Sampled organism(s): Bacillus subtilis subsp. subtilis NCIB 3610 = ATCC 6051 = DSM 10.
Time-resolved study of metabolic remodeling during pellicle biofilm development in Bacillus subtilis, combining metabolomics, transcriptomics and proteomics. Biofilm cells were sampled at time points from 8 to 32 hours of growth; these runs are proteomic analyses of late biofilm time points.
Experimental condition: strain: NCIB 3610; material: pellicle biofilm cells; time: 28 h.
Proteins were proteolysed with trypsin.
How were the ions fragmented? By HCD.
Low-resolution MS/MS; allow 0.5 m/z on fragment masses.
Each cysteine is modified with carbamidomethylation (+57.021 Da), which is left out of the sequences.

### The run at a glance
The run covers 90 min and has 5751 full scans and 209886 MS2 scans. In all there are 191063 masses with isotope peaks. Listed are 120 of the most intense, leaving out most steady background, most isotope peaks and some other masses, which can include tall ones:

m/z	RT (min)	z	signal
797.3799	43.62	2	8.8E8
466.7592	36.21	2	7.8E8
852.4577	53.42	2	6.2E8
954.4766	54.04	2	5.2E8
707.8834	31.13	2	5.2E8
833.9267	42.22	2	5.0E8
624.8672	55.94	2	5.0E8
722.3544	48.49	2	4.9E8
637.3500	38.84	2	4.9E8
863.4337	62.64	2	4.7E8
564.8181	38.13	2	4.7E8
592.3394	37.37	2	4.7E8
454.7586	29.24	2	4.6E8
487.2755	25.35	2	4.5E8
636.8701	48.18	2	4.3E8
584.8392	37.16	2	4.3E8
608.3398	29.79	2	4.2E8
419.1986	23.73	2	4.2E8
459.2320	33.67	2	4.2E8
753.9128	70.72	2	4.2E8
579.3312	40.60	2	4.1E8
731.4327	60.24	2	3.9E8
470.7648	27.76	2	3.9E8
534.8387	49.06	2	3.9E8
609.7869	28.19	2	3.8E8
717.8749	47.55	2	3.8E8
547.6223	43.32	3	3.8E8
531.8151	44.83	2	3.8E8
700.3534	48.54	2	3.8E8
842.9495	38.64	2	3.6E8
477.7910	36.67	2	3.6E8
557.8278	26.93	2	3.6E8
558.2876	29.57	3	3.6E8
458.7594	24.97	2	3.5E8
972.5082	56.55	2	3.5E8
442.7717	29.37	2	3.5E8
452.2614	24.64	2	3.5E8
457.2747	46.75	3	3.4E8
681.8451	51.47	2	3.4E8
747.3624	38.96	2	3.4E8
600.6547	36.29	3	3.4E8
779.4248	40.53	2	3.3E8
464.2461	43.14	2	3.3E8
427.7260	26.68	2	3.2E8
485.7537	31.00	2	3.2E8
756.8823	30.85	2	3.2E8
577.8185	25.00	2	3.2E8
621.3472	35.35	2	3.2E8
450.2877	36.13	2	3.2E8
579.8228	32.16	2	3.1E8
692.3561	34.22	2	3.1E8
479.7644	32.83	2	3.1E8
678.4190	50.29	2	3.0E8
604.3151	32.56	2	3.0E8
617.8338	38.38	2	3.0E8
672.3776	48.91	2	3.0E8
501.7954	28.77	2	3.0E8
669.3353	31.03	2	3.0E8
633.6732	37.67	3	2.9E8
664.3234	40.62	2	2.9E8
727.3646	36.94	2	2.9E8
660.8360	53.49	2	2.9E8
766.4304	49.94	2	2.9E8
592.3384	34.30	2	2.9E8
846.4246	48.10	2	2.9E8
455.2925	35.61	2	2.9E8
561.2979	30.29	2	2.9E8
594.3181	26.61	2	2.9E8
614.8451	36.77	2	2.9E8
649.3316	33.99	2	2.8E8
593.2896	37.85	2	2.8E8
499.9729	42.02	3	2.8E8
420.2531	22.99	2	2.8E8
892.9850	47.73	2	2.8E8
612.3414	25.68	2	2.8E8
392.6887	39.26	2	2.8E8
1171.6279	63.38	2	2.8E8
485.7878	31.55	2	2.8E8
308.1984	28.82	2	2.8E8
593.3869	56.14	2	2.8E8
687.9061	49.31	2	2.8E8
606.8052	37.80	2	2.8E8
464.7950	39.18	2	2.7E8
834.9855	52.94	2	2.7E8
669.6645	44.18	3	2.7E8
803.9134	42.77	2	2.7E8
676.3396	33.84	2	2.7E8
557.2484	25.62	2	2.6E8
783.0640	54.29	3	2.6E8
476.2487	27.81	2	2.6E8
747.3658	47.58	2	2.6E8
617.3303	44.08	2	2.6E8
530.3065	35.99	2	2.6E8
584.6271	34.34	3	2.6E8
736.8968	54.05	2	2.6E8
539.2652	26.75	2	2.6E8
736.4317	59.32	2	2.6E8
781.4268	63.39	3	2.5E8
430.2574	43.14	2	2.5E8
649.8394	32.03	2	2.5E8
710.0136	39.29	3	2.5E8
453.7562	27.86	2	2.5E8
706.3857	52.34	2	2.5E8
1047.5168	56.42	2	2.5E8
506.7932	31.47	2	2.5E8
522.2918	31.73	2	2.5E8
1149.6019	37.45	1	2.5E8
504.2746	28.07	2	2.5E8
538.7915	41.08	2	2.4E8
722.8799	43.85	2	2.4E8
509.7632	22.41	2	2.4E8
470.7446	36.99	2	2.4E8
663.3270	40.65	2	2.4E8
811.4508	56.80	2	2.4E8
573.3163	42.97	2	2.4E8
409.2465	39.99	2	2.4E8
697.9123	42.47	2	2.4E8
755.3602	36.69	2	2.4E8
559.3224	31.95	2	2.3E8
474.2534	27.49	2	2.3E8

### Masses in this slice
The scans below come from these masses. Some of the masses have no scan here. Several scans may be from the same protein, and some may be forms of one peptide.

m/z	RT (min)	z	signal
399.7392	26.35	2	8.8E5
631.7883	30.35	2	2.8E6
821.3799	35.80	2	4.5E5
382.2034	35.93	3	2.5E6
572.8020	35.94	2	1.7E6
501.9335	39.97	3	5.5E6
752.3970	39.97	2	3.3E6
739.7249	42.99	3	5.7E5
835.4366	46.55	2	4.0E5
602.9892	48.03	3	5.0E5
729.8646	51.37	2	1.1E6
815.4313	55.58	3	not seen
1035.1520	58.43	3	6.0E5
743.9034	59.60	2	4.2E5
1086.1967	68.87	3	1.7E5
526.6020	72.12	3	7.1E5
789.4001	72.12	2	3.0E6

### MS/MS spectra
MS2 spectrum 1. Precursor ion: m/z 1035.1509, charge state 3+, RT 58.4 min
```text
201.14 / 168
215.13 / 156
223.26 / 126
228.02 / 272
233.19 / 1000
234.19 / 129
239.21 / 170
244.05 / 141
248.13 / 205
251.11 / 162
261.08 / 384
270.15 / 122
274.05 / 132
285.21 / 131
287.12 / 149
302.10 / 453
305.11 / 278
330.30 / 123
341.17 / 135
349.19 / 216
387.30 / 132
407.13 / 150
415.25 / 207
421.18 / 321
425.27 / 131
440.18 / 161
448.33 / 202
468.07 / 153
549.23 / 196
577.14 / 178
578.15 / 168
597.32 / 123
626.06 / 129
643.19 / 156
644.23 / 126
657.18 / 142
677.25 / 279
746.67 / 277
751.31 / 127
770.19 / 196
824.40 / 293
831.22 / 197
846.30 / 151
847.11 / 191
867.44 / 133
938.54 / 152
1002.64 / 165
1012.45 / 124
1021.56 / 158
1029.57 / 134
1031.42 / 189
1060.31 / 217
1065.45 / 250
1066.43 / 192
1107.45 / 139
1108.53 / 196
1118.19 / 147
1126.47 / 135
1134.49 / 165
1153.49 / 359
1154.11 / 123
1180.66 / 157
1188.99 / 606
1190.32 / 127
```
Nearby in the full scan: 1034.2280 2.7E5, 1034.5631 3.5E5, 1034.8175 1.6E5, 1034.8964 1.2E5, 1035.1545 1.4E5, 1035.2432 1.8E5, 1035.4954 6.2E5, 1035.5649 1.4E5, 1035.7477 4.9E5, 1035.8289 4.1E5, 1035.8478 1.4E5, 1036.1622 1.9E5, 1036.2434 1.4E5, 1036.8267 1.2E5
Fragment annotation: 349.19 y3 +SSR; 448.33 y4 +V; 549.23 y5 +T; 677.25 y6 +Q; 824.40 y7 +F; 1065.45 y9 +QL; 1180.66 y10 +D; 846.30 y14^2; 938.54 y16^2 +AL; 1002.64 y18^2 +GA; 1060.31 y19^2 +D; 1153.49 y21^2 +AD; 1188.99 y22^2 +A; 261.08 b2 +FL; 421.18 b3 +C; 233.19 a2; 1066.43 y9 M+1
Matches:
- FLCSGYAADDGAALHFINDQLFQTVSSR: 0.90
From: Uncharacterized peptidase YgaJ (ygaJ, P71089)

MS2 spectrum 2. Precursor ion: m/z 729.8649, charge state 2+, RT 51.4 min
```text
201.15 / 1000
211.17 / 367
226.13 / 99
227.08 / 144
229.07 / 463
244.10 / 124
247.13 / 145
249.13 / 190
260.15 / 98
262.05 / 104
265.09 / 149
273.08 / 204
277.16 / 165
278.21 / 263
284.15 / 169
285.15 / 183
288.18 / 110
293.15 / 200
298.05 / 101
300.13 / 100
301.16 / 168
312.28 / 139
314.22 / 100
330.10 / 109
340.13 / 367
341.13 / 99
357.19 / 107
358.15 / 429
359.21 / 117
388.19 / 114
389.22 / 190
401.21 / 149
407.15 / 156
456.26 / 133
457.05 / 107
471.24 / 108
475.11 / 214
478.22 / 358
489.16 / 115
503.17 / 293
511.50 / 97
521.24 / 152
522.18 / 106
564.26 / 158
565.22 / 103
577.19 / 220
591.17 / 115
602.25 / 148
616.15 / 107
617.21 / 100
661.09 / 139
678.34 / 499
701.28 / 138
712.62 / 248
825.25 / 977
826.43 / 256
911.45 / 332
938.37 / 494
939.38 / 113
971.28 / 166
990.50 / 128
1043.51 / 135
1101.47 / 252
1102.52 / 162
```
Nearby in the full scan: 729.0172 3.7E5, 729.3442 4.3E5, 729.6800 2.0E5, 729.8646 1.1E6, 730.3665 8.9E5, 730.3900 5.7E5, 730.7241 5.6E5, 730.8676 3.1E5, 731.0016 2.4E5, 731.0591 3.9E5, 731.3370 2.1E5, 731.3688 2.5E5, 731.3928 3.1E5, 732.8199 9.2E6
Fragment annotation: 278.21 y2 +MK; 407.15 y3 +E; 478.22 y4 +A; 577.19 y5 +V; 678.34 y6 +T; 825.25 y7 +F; 938.37 y8 +L; 1101.47 y9 +Y; 229.07 b2 +EV; 358.15 b3 +E; 521.24 b4 +Y; 260.15 y2-18; 389.22 y3-18; 211.17 b2-18; 503.17 b4-18; 201.15 a2; 330.10 a3; 340.13 b3-18 or y6^2; 616.15 b5-18 or y10^2; 359.21 b3 M+1; 826.43 y7 M+1; 939.38 y8 M+1; 1102.52 y9 M+1
Matches:
- EVEYLFTVAEMK: 0.99
From: Transcription-repair-coupling factor (mfd, P37474)

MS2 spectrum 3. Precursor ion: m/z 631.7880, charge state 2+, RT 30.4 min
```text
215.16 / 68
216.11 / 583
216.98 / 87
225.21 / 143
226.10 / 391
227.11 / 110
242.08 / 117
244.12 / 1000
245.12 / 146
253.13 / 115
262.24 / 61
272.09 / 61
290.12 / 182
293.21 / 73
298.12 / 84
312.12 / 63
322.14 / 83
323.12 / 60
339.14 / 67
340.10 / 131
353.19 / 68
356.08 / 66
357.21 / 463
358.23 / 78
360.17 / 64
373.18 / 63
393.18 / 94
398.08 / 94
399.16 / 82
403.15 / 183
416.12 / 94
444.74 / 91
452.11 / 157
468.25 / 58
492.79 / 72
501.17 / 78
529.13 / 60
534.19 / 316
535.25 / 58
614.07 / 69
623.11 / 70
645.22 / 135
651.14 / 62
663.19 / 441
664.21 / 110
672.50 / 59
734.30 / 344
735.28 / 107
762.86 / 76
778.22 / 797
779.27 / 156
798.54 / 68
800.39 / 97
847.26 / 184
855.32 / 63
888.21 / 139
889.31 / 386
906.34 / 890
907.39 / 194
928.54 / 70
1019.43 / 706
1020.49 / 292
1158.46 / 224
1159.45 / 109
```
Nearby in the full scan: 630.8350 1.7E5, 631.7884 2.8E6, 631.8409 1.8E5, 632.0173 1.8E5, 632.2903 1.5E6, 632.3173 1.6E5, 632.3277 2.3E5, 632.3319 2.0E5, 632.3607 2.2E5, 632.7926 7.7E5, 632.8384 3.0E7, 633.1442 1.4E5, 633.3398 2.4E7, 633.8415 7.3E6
Fragment annotation: 290.12 y2 +DR; 403.15 y3 +I; 534.19 y4 +M; 663.19 y5 +E; 778.22 y6 +D; 906.34 y7 +Q; 1019.43 y8 +L; 244.12 b2 +NE; 357.21 b3 +L; 272.09 y2-18; 645.22 y5-18; 889.31 y7-17; 444.74 y7-18^2; 501.17 y8-18^2; 226.10 b2-18; 339.14 b3-18; 340.10 b3-17; 468.25 b4-17; 216.11 a2; 358.23 b3 M+1; 535.25 y4 M+1; 664.21 y5 M+1; 779.27 y6 M+1; 907.39 y7 M+1; 1020.49 y8 M+1
Matches:
- NELQDEMIDR: 0.99
From: Transcription-repair-coupling factor (mfd, P37474)

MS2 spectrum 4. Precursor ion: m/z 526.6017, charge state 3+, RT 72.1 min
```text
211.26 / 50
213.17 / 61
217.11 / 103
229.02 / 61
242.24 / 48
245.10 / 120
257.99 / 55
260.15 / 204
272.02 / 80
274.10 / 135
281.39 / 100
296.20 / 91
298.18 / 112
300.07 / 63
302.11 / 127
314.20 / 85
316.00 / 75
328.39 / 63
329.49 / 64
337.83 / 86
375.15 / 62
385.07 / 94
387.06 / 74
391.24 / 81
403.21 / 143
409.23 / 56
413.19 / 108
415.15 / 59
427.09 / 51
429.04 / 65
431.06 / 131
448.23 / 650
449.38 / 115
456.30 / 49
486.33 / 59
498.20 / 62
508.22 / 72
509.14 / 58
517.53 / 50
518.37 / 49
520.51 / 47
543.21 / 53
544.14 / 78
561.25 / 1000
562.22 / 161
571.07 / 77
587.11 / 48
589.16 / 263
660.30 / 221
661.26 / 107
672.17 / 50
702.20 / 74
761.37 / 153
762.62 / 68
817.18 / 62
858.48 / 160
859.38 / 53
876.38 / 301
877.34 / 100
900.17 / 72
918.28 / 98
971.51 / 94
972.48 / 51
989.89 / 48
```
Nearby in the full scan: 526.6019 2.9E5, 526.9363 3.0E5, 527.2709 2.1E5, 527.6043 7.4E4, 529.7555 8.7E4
Fragment annotation: 260.15 y2 +LK; 391.24 y3 +M; 448.23 y4 +G; 561.25 y5 +L; 281.39 y5^2; 660.30 y6 +V; 761.37 y7 +T; 876.38 y8 +D; 274.10 b3 +SAD; 403.21 b4 +E; 589.16 b5 +W; 702.20 b6 +L; 817.18 b7 +D; 409.23 b7^2; 918.28 b8 +T; 971.51 y9-18; 385.07 b4-18; 449.38 y4 M+1; 562.22 y5 M+1; 661.26 y6 M+1; 877.34 y8 M+1
Matches:
- SADEWLDTVLGMLK: 0.99
From: Transcription-repair-coupling factor (mfd, P37474)

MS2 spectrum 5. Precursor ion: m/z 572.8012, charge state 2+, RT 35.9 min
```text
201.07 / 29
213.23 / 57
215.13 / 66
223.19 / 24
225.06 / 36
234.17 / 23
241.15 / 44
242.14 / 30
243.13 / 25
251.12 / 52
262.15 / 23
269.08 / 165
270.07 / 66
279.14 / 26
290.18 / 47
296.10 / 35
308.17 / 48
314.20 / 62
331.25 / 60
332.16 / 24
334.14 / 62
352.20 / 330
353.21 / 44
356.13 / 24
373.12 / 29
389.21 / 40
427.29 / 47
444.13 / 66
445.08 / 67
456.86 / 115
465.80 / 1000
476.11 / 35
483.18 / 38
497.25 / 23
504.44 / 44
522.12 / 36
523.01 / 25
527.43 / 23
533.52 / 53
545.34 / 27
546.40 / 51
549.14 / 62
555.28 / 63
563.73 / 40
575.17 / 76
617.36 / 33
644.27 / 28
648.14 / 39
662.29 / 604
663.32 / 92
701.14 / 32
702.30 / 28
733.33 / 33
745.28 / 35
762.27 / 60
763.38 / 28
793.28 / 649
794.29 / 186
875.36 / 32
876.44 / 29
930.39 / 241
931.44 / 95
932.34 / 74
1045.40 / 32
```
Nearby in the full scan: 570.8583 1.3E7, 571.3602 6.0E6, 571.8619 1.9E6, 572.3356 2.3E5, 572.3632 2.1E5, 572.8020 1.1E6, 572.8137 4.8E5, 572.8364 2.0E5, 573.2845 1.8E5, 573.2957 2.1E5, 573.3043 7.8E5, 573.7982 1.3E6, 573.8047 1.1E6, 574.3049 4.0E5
Fragment annotation: 331.25 y3 +GVR; 444.13 y4 +L; 575.17 y5 +M; 662.29 y6 +S; 793.28 y7 +M; 930.39 y8 +H; 465.80 y8^2; 215.13 b2 +TL; 352.20 b3 +H; 483.18 b4 +M; 701.14 b6 +SM; 314.20 y3-17; 644.27 y6-18; 456.86 y8-18^2; 334.14 b3-18; 353.21 b3 M+1; 663.32 y6 M+1; 794.29 y7 M+1; 931.44 y8 M+1
Matches:
- TLHMSMLGVR: 0.99
From: Transcription-repair-coupling factor (mfd, P37474)

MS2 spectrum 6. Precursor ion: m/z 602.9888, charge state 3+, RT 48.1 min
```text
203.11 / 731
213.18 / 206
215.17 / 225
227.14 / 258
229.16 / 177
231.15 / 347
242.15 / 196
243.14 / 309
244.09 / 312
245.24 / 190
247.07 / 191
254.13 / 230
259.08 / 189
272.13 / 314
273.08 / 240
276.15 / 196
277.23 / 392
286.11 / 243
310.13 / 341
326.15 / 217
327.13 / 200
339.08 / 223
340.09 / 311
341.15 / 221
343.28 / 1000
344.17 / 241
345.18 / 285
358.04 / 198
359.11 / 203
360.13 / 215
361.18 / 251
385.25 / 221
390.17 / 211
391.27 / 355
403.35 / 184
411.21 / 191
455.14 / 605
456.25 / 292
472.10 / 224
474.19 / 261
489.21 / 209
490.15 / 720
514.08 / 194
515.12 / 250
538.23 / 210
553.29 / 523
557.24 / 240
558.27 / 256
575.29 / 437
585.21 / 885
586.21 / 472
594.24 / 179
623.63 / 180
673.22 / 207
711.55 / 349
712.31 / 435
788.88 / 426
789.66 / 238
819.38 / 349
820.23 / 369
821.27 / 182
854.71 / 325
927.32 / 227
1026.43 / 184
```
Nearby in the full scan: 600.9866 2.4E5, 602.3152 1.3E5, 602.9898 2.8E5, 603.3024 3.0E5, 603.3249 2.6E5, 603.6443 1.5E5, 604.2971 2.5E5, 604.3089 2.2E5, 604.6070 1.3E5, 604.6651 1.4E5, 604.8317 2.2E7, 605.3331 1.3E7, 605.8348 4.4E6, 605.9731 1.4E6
Fragment annotation: 343.28 y3 +PVK; 553.29 y5 +PL; 277.23 y5^2; 490.15 y9^2; 623.63 y11^2 +HE; 788.88 y14^2 +MAE; 854.71 y15^2 +M; 231.15 b2 +VM; 326.15 y3-17; 213.18 b2-18; 203.11 a2; 229.16 y2-17 or y4^2
Matches:
- VMMAEHEIAEIPLPVK: 0.90
From: Uncharacterized peptidase YgaJ (ygaJ, P71089)

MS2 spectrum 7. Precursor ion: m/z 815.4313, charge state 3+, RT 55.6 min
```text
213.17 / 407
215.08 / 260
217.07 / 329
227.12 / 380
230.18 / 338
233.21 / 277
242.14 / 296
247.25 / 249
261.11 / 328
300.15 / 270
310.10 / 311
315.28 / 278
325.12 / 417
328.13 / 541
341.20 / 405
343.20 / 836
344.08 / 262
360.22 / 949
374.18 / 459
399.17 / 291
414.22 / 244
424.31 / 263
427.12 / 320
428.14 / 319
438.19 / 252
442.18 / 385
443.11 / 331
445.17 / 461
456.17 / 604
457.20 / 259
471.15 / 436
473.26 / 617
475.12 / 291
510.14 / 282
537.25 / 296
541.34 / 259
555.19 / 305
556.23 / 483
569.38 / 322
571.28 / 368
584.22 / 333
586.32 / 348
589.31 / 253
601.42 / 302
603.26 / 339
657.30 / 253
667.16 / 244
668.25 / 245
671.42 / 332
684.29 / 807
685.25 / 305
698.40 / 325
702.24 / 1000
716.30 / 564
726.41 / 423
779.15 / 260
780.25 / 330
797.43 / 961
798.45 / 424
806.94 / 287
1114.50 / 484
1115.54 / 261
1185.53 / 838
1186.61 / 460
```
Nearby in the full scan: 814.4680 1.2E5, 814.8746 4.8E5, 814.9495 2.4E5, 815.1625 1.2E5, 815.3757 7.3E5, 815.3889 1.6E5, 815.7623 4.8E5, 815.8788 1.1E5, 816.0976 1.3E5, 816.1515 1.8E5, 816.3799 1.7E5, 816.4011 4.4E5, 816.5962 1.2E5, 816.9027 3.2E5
Fragment annotation: none
Matches: no reliable match

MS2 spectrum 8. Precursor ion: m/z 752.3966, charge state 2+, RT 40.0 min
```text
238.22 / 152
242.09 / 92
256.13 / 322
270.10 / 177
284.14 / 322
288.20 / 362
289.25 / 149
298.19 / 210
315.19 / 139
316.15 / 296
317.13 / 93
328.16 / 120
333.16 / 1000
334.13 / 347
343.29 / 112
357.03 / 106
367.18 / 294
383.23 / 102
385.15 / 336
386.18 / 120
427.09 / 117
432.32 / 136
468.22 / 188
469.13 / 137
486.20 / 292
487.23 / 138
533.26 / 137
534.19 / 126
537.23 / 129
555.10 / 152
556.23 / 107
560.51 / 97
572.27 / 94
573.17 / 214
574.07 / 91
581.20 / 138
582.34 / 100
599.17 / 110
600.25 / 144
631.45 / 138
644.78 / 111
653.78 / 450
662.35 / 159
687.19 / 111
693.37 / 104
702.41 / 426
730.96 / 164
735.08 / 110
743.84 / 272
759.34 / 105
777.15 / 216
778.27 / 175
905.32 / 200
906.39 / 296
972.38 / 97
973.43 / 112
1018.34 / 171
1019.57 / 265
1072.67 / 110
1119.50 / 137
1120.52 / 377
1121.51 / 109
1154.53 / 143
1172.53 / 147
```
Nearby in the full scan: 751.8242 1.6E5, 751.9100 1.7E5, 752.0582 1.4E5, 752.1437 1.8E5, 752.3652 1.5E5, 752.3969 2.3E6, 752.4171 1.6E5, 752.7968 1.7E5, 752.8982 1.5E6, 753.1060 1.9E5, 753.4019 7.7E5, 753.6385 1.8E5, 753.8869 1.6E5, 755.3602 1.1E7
Fragment annotation: 333.16 y2 +WK; 432.32 y3 +V; 533.26 y4 +T; 662.35 y5 +E; 905.32 y7 +KD; 1119.50 y9 +TL; 560.51 y9^2; 653.78 y10^2 +W; 385.15 b3 +TPW; 486.20 b4 +T; 599.17 b5 +L; 315.19 y2-18; 316.15 y2-17; 759.34 y6-18; 367.18 b3-18; 468.22 b4-18; 581.20 b5-18; 1154.53 b10-17; 386.18 b3 M+1
Matches:
- TPWTLKDETVWK: 0.99
From: Immunity protein SdpI (sdpI, O32241)

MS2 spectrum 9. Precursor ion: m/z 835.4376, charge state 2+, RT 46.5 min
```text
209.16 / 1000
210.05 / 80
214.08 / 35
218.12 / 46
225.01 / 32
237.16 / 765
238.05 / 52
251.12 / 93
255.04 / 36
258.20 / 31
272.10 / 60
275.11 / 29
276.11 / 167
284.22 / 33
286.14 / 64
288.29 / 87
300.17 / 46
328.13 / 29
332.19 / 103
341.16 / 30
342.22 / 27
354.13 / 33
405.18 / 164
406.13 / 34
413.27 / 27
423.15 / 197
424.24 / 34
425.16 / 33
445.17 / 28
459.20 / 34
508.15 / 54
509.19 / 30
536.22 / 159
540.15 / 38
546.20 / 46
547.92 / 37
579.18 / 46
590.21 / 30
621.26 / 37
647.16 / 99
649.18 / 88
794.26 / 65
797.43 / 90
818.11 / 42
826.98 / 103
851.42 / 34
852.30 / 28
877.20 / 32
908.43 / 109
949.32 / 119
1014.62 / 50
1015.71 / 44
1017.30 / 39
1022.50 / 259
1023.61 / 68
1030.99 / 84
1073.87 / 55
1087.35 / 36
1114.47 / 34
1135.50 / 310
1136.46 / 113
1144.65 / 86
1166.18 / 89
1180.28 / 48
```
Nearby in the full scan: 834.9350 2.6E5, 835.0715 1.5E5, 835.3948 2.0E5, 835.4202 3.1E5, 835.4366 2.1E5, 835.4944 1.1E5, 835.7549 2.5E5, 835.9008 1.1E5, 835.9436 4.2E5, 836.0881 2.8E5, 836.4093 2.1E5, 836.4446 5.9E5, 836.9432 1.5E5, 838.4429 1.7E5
Fragment annotation: none
Matches: not identified

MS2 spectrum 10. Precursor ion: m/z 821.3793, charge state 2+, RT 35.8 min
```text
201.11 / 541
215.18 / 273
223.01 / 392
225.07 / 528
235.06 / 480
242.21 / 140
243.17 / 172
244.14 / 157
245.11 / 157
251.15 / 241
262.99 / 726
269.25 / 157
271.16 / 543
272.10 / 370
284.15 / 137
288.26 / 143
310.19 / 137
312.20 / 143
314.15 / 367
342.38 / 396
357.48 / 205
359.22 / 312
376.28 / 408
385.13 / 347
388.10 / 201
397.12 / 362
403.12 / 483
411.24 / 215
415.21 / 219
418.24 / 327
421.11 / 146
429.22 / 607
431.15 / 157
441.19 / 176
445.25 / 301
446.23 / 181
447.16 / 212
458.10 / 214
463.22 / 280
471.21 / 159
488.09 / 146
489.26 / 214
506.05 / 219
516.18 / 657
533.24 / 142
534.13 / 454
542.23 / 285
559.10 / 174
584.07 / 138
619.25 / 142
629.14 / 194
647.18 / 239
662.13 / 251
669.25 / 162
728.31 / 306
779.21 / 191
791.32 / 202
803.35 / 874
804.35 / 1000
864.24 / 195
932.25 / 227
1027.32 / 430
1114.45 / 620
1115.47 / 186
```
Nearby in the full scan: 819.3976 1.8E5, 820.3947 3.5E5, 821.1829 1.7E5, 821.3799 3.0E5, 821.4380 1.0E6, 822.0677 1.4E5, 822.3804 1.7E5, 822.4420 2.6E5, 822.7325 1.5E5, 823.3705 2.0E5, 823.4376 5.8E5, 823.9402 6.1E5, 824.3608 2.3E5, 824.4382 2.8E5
Fragment annotation: none
Matches: not identified

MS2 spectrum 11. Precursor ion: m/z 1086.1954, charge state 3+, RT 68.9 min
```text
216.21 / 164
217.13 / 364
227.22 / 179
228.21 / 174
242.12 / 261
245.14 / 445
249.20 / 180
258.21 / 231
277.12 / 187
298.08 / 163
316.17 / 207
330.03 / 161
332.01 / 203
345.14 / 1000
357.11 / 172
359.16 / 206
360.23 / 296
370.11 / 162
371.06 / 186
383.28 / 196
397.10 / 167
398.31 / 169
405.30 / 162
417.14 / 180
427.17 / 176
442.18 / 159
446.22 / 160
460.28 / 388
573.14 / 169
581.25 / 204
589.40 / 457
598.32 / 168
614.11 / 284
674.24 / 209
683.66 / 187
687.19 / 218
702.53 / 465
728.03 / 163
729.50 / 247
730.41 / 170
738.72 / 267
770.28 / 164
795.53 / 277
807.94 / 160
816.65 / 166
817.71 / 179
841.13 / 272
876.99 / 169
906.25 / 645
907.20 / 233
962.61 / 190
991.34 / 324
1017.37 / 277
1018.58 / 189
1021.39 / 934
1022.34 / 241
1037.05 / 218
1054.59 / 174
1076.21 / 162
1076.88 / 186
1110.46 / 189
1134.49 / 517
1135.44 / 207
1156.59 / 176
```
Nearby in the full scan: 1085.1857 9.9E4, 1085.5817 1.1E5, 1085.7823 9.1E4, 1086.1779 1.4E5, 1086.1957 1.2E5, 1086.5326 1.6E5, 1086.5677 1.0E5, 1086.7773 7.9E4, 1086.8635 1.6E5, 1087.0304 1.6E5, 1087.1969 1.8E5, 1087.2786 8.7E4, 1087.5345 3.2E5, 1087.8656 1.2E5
Fragment annotation: 345.14 y3 +GLR; 460.28 y4 +D; 589.40 y5 +E; 702.53 y6 +I; 906.25 y8 +GF; 1021.39 y9 +D; 1134.49 y10 +I; 245.14 b2 +LM; 316.17 b3 +A; 1017.37 b9; 795.53 b14^2; 876.99 b15^2 +Y; 442.18 y4-18; 298.08 b3-18; 427.17 b4-18; 217.13 a2; 907.20 y8 M+1; 1022.34 y9 M+1; 1135.44 y10 M+1
Matches:
- LMAEAEKEDPFSQLYLQEIDGFIEDGLR: 0.90
From: Spore coat protein I (cotI, O34656)

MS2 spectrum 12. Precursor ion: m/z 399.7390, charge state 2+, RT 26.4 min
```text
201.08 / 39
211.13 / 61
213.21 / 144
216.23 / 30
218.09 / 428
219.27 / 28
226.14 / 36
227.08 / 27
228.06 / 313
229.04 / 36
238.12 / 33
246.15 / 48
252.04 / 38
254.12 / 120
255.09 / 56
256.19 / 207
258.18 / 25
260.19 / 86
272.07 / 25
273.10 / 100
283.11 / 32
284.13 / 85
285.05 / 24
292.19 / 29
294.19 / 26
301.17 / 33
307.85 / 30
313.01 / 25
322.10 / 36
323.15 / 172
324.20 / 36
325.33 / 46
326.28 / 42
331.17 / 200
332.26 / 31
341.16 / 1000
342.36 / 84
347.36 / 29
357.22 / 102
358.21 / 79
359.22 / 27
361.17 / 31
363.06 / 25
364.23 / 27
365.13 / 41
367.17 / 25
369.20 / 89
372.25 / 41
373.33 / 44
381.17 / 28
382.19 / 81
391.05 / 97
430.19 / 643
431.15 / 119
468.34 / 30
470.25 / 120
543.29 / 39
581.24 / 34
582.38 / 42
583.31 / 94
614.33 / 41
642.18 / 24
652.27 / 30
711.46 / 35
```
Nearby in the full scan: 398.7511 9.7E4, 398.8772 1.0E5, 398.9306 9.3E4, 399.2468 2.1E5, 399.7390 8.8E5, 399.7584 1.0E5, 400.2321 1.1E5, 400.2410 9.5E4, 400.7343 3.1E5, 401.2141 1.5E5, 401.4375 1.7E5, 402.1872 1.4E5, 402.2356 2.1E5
Fragment annotation: none
Matches: none found

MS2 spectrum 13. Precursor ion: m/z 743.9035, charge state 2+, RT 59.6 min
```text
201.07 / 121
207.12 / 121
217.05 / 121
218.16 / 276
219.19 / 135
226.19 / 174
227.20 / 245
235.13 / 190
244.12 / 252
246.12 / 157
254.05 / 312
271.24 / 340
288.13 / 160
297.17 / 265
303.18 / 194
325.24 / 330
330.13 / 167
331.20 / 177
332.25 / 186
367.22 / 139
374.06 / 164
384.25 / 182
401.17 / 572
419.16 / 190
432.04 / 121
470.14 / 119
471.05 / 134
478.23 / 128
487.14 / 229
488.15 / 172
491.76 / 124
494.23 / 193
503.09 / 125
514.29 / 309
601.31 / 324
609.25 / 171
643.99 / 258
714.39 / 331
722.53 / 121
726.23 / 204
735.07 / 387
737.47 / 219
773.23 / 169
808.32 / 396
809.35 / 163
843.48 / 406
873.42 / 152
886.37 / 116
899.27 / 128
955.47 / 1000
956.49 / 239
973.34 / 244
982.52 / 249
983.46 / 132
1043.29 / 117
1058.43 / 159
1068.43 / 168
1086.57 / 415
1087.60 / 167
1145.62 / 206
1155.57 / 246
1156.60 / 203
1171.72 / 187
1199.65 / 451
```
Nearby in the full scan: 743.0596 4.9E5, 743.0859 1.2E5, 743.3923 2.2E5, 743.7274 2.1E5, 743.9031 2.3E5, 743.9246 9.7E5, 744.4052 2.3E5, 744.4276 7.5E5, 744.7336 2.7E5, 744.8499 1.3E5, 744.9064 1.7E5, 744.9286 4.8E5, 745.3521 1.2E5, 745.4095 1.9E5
Fragment annotation: 218.16 y2 +AK; 331.20 y3 +L; 494.23 y4 +Y; 609.25 y5 +D; 737.47 y6 +Q; 808.32 y7 +A; 955.47 y8 +F; 478.23 y8^2; 1068.43 y9 +I; 1155.57 y10 +S; 332.25 b3 +ALF; 419.16 b4 +S; 201.07 y2-17; 401.17 b4-18; 514.29 b5-18; 735.07 precursor-18^2; 809.35 y7 M+1; 956.49 y8 M+1
Matches:
- ALFSIFAQDYLAK: 0.99
From: Spore coat protein I (cotI, O34656)

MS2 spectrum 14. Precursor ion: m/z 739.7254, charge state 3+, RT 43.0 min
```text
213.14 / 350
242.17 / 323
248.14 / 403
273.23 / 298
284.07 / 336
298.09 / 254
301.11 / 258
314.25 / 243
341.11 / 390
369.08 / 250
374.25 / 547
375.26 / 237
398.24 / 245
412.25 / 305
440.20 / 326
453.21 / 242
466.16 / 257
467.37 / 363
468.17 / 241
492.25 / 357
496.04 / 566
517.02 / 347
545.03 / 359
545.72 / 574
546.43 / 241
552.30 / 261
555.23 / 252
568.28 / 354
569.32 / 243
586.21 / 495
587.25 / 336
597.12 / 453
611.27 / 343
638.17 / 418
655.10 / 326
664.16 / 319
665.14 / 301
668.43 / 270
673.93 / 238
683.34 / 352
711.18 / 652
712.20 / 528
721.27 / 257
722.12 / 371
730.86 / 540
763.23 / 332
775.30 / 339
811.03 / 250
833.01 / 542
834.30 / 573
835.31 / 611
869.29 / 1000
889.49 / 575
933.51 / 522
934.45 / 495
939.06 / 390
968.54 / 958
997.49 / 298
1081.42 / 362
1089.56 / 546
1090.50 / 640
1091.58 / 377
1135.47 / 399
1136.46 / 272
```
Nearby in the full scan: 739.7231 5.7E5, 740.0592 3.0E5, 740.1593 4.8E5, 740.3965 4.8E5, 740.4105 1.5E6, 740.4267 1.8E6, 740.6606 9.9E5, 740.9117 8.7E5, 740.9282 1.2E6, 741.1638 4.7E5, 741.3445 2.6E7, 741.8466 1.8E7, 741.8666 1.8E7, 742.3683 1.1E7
Fragment annotation: none
Matches: no reliable match

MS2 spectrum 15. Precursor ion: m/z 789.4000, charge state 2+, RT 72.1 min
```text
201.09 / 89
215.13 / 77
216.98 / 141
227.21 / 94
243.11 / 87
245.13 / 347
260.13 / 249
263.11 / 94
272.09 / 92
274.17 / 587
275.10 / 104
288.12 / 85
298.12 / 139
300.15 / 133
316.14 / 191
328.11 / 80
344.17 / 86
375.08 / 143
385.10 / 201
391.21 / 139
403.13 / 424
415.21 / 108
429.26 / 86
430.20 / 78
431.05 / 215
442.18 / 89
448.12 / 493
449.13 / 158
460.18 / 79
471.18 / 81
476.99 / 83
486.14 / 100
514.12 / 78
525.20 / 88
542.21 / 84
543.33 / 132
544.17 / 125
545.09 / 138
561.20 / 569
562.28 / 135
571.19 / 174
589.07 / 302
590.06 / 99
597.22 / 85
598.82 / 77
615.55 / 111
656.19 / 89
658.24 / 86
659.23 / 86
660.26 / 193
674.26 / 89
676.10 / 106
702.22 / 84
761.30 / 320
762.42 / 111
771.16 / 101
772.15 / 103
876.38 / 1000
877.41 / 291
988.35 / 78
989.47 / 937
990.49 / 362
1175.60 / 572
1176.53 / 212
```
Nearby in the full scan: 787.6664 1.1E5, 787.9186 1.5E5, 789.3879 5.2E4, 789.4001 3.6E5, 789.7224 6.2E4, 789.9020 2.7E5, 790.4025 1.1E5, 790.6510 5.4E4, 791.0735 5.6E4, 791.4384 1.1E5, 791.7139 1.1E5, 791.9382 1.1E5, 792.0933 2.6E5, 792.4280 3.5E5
The same neutral mass as scan 4, in a different charge state and at about the same time. The peaks in common include scan 4's b6, y2, y3, y4, y5, y6, y7 and y8.
Fragment annotation: 260.13 y2 +LK; 391.21 y3 +M; 448.12 y4 +G; 561.20 y5 +L; 660.26 y6 +V; 761.30 y7 +T; 876.38 y8 +D; 989.47 y9 +L; 1175.60 y10 +W; 274.17 b3 +SAD; 403.13 b4 +E; 589.07 b5 +W; 702.22 b6 +L; 243.11 y2-17; 431.05 y4-17; 543.33 y5-18; 385.10 b4-18; 571.19 b5-18; 375.08 a4; 674.26 a6; 449.13 y4 M+1; 562.28 y5 M+1; 590.06 b5 M+1; 762.42 y7 M+1; 877.41 y8 M+1; 990.49 y9 M+1; 1176.53 y10 M+1
Matches:
- SADEWLDTVLGMLK: 0.99
From: Transcription-repair-coupling factor (mfd, P37474)

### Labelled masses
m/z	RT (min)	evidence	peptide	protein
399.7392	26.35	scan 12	no label	-
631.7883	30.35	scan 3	NELQDEMIDR	mfd
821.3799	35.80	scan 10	no label	-
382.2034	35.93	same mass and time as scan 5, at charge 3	TLHMSMLGVR	mfd
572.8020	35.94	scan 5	TLHMSMLGVR	mfd
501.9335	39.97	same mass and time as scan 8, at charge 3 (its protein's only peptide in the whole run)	TPWTLKDETVWK	sdpI (rests on one peptide)
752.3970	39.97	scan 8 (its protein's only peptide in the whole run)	TPWTLKDETVWK	sdpI (rests on one peptide)
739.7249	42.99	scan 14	no label	-
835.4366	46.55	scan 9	no label	-
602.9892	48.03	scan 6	VMMAEHEIAEIPLPVK	ygaJ
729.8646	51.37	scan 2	EVEYLFTVAEMK	mfd
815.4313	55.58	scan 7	no label	-
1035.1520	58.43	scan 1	FLCSGYAADDGAALHFINDQLFQTVSSR	ygaJ
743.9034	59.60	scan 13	ALFSIFAQDYLAK	cotI
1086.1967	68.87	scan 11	LMAEAEKEDPFSQLYLQEIDGFIEDGLR	cotI
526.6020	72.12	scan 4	SADEWLDTVLGMLK	mfd
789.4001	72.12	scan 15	SADEWLDTVLGMLK	mfd

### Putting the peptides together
- Scans 1 and 6: 2 peptides of Uncharacterized peptidase YgaJ (ygaJ, P71089). These scans cover residues 177-204 and 212-227 of its 230 residues.
- Scans 2, 3, 4, 5 and 15: 4 peptides of Transcription-repair-coupling factor (mfd, P37474). These scans cover residues 785-794, 1059-1068, 1075-1086 and 1151-1164 of its 1177 residues.
- Scans 11 and 13: 2 peptides of Spore coat protein I (cotI, O34656). These scans cover residues 81-93 and 185-212 of its 357 residues.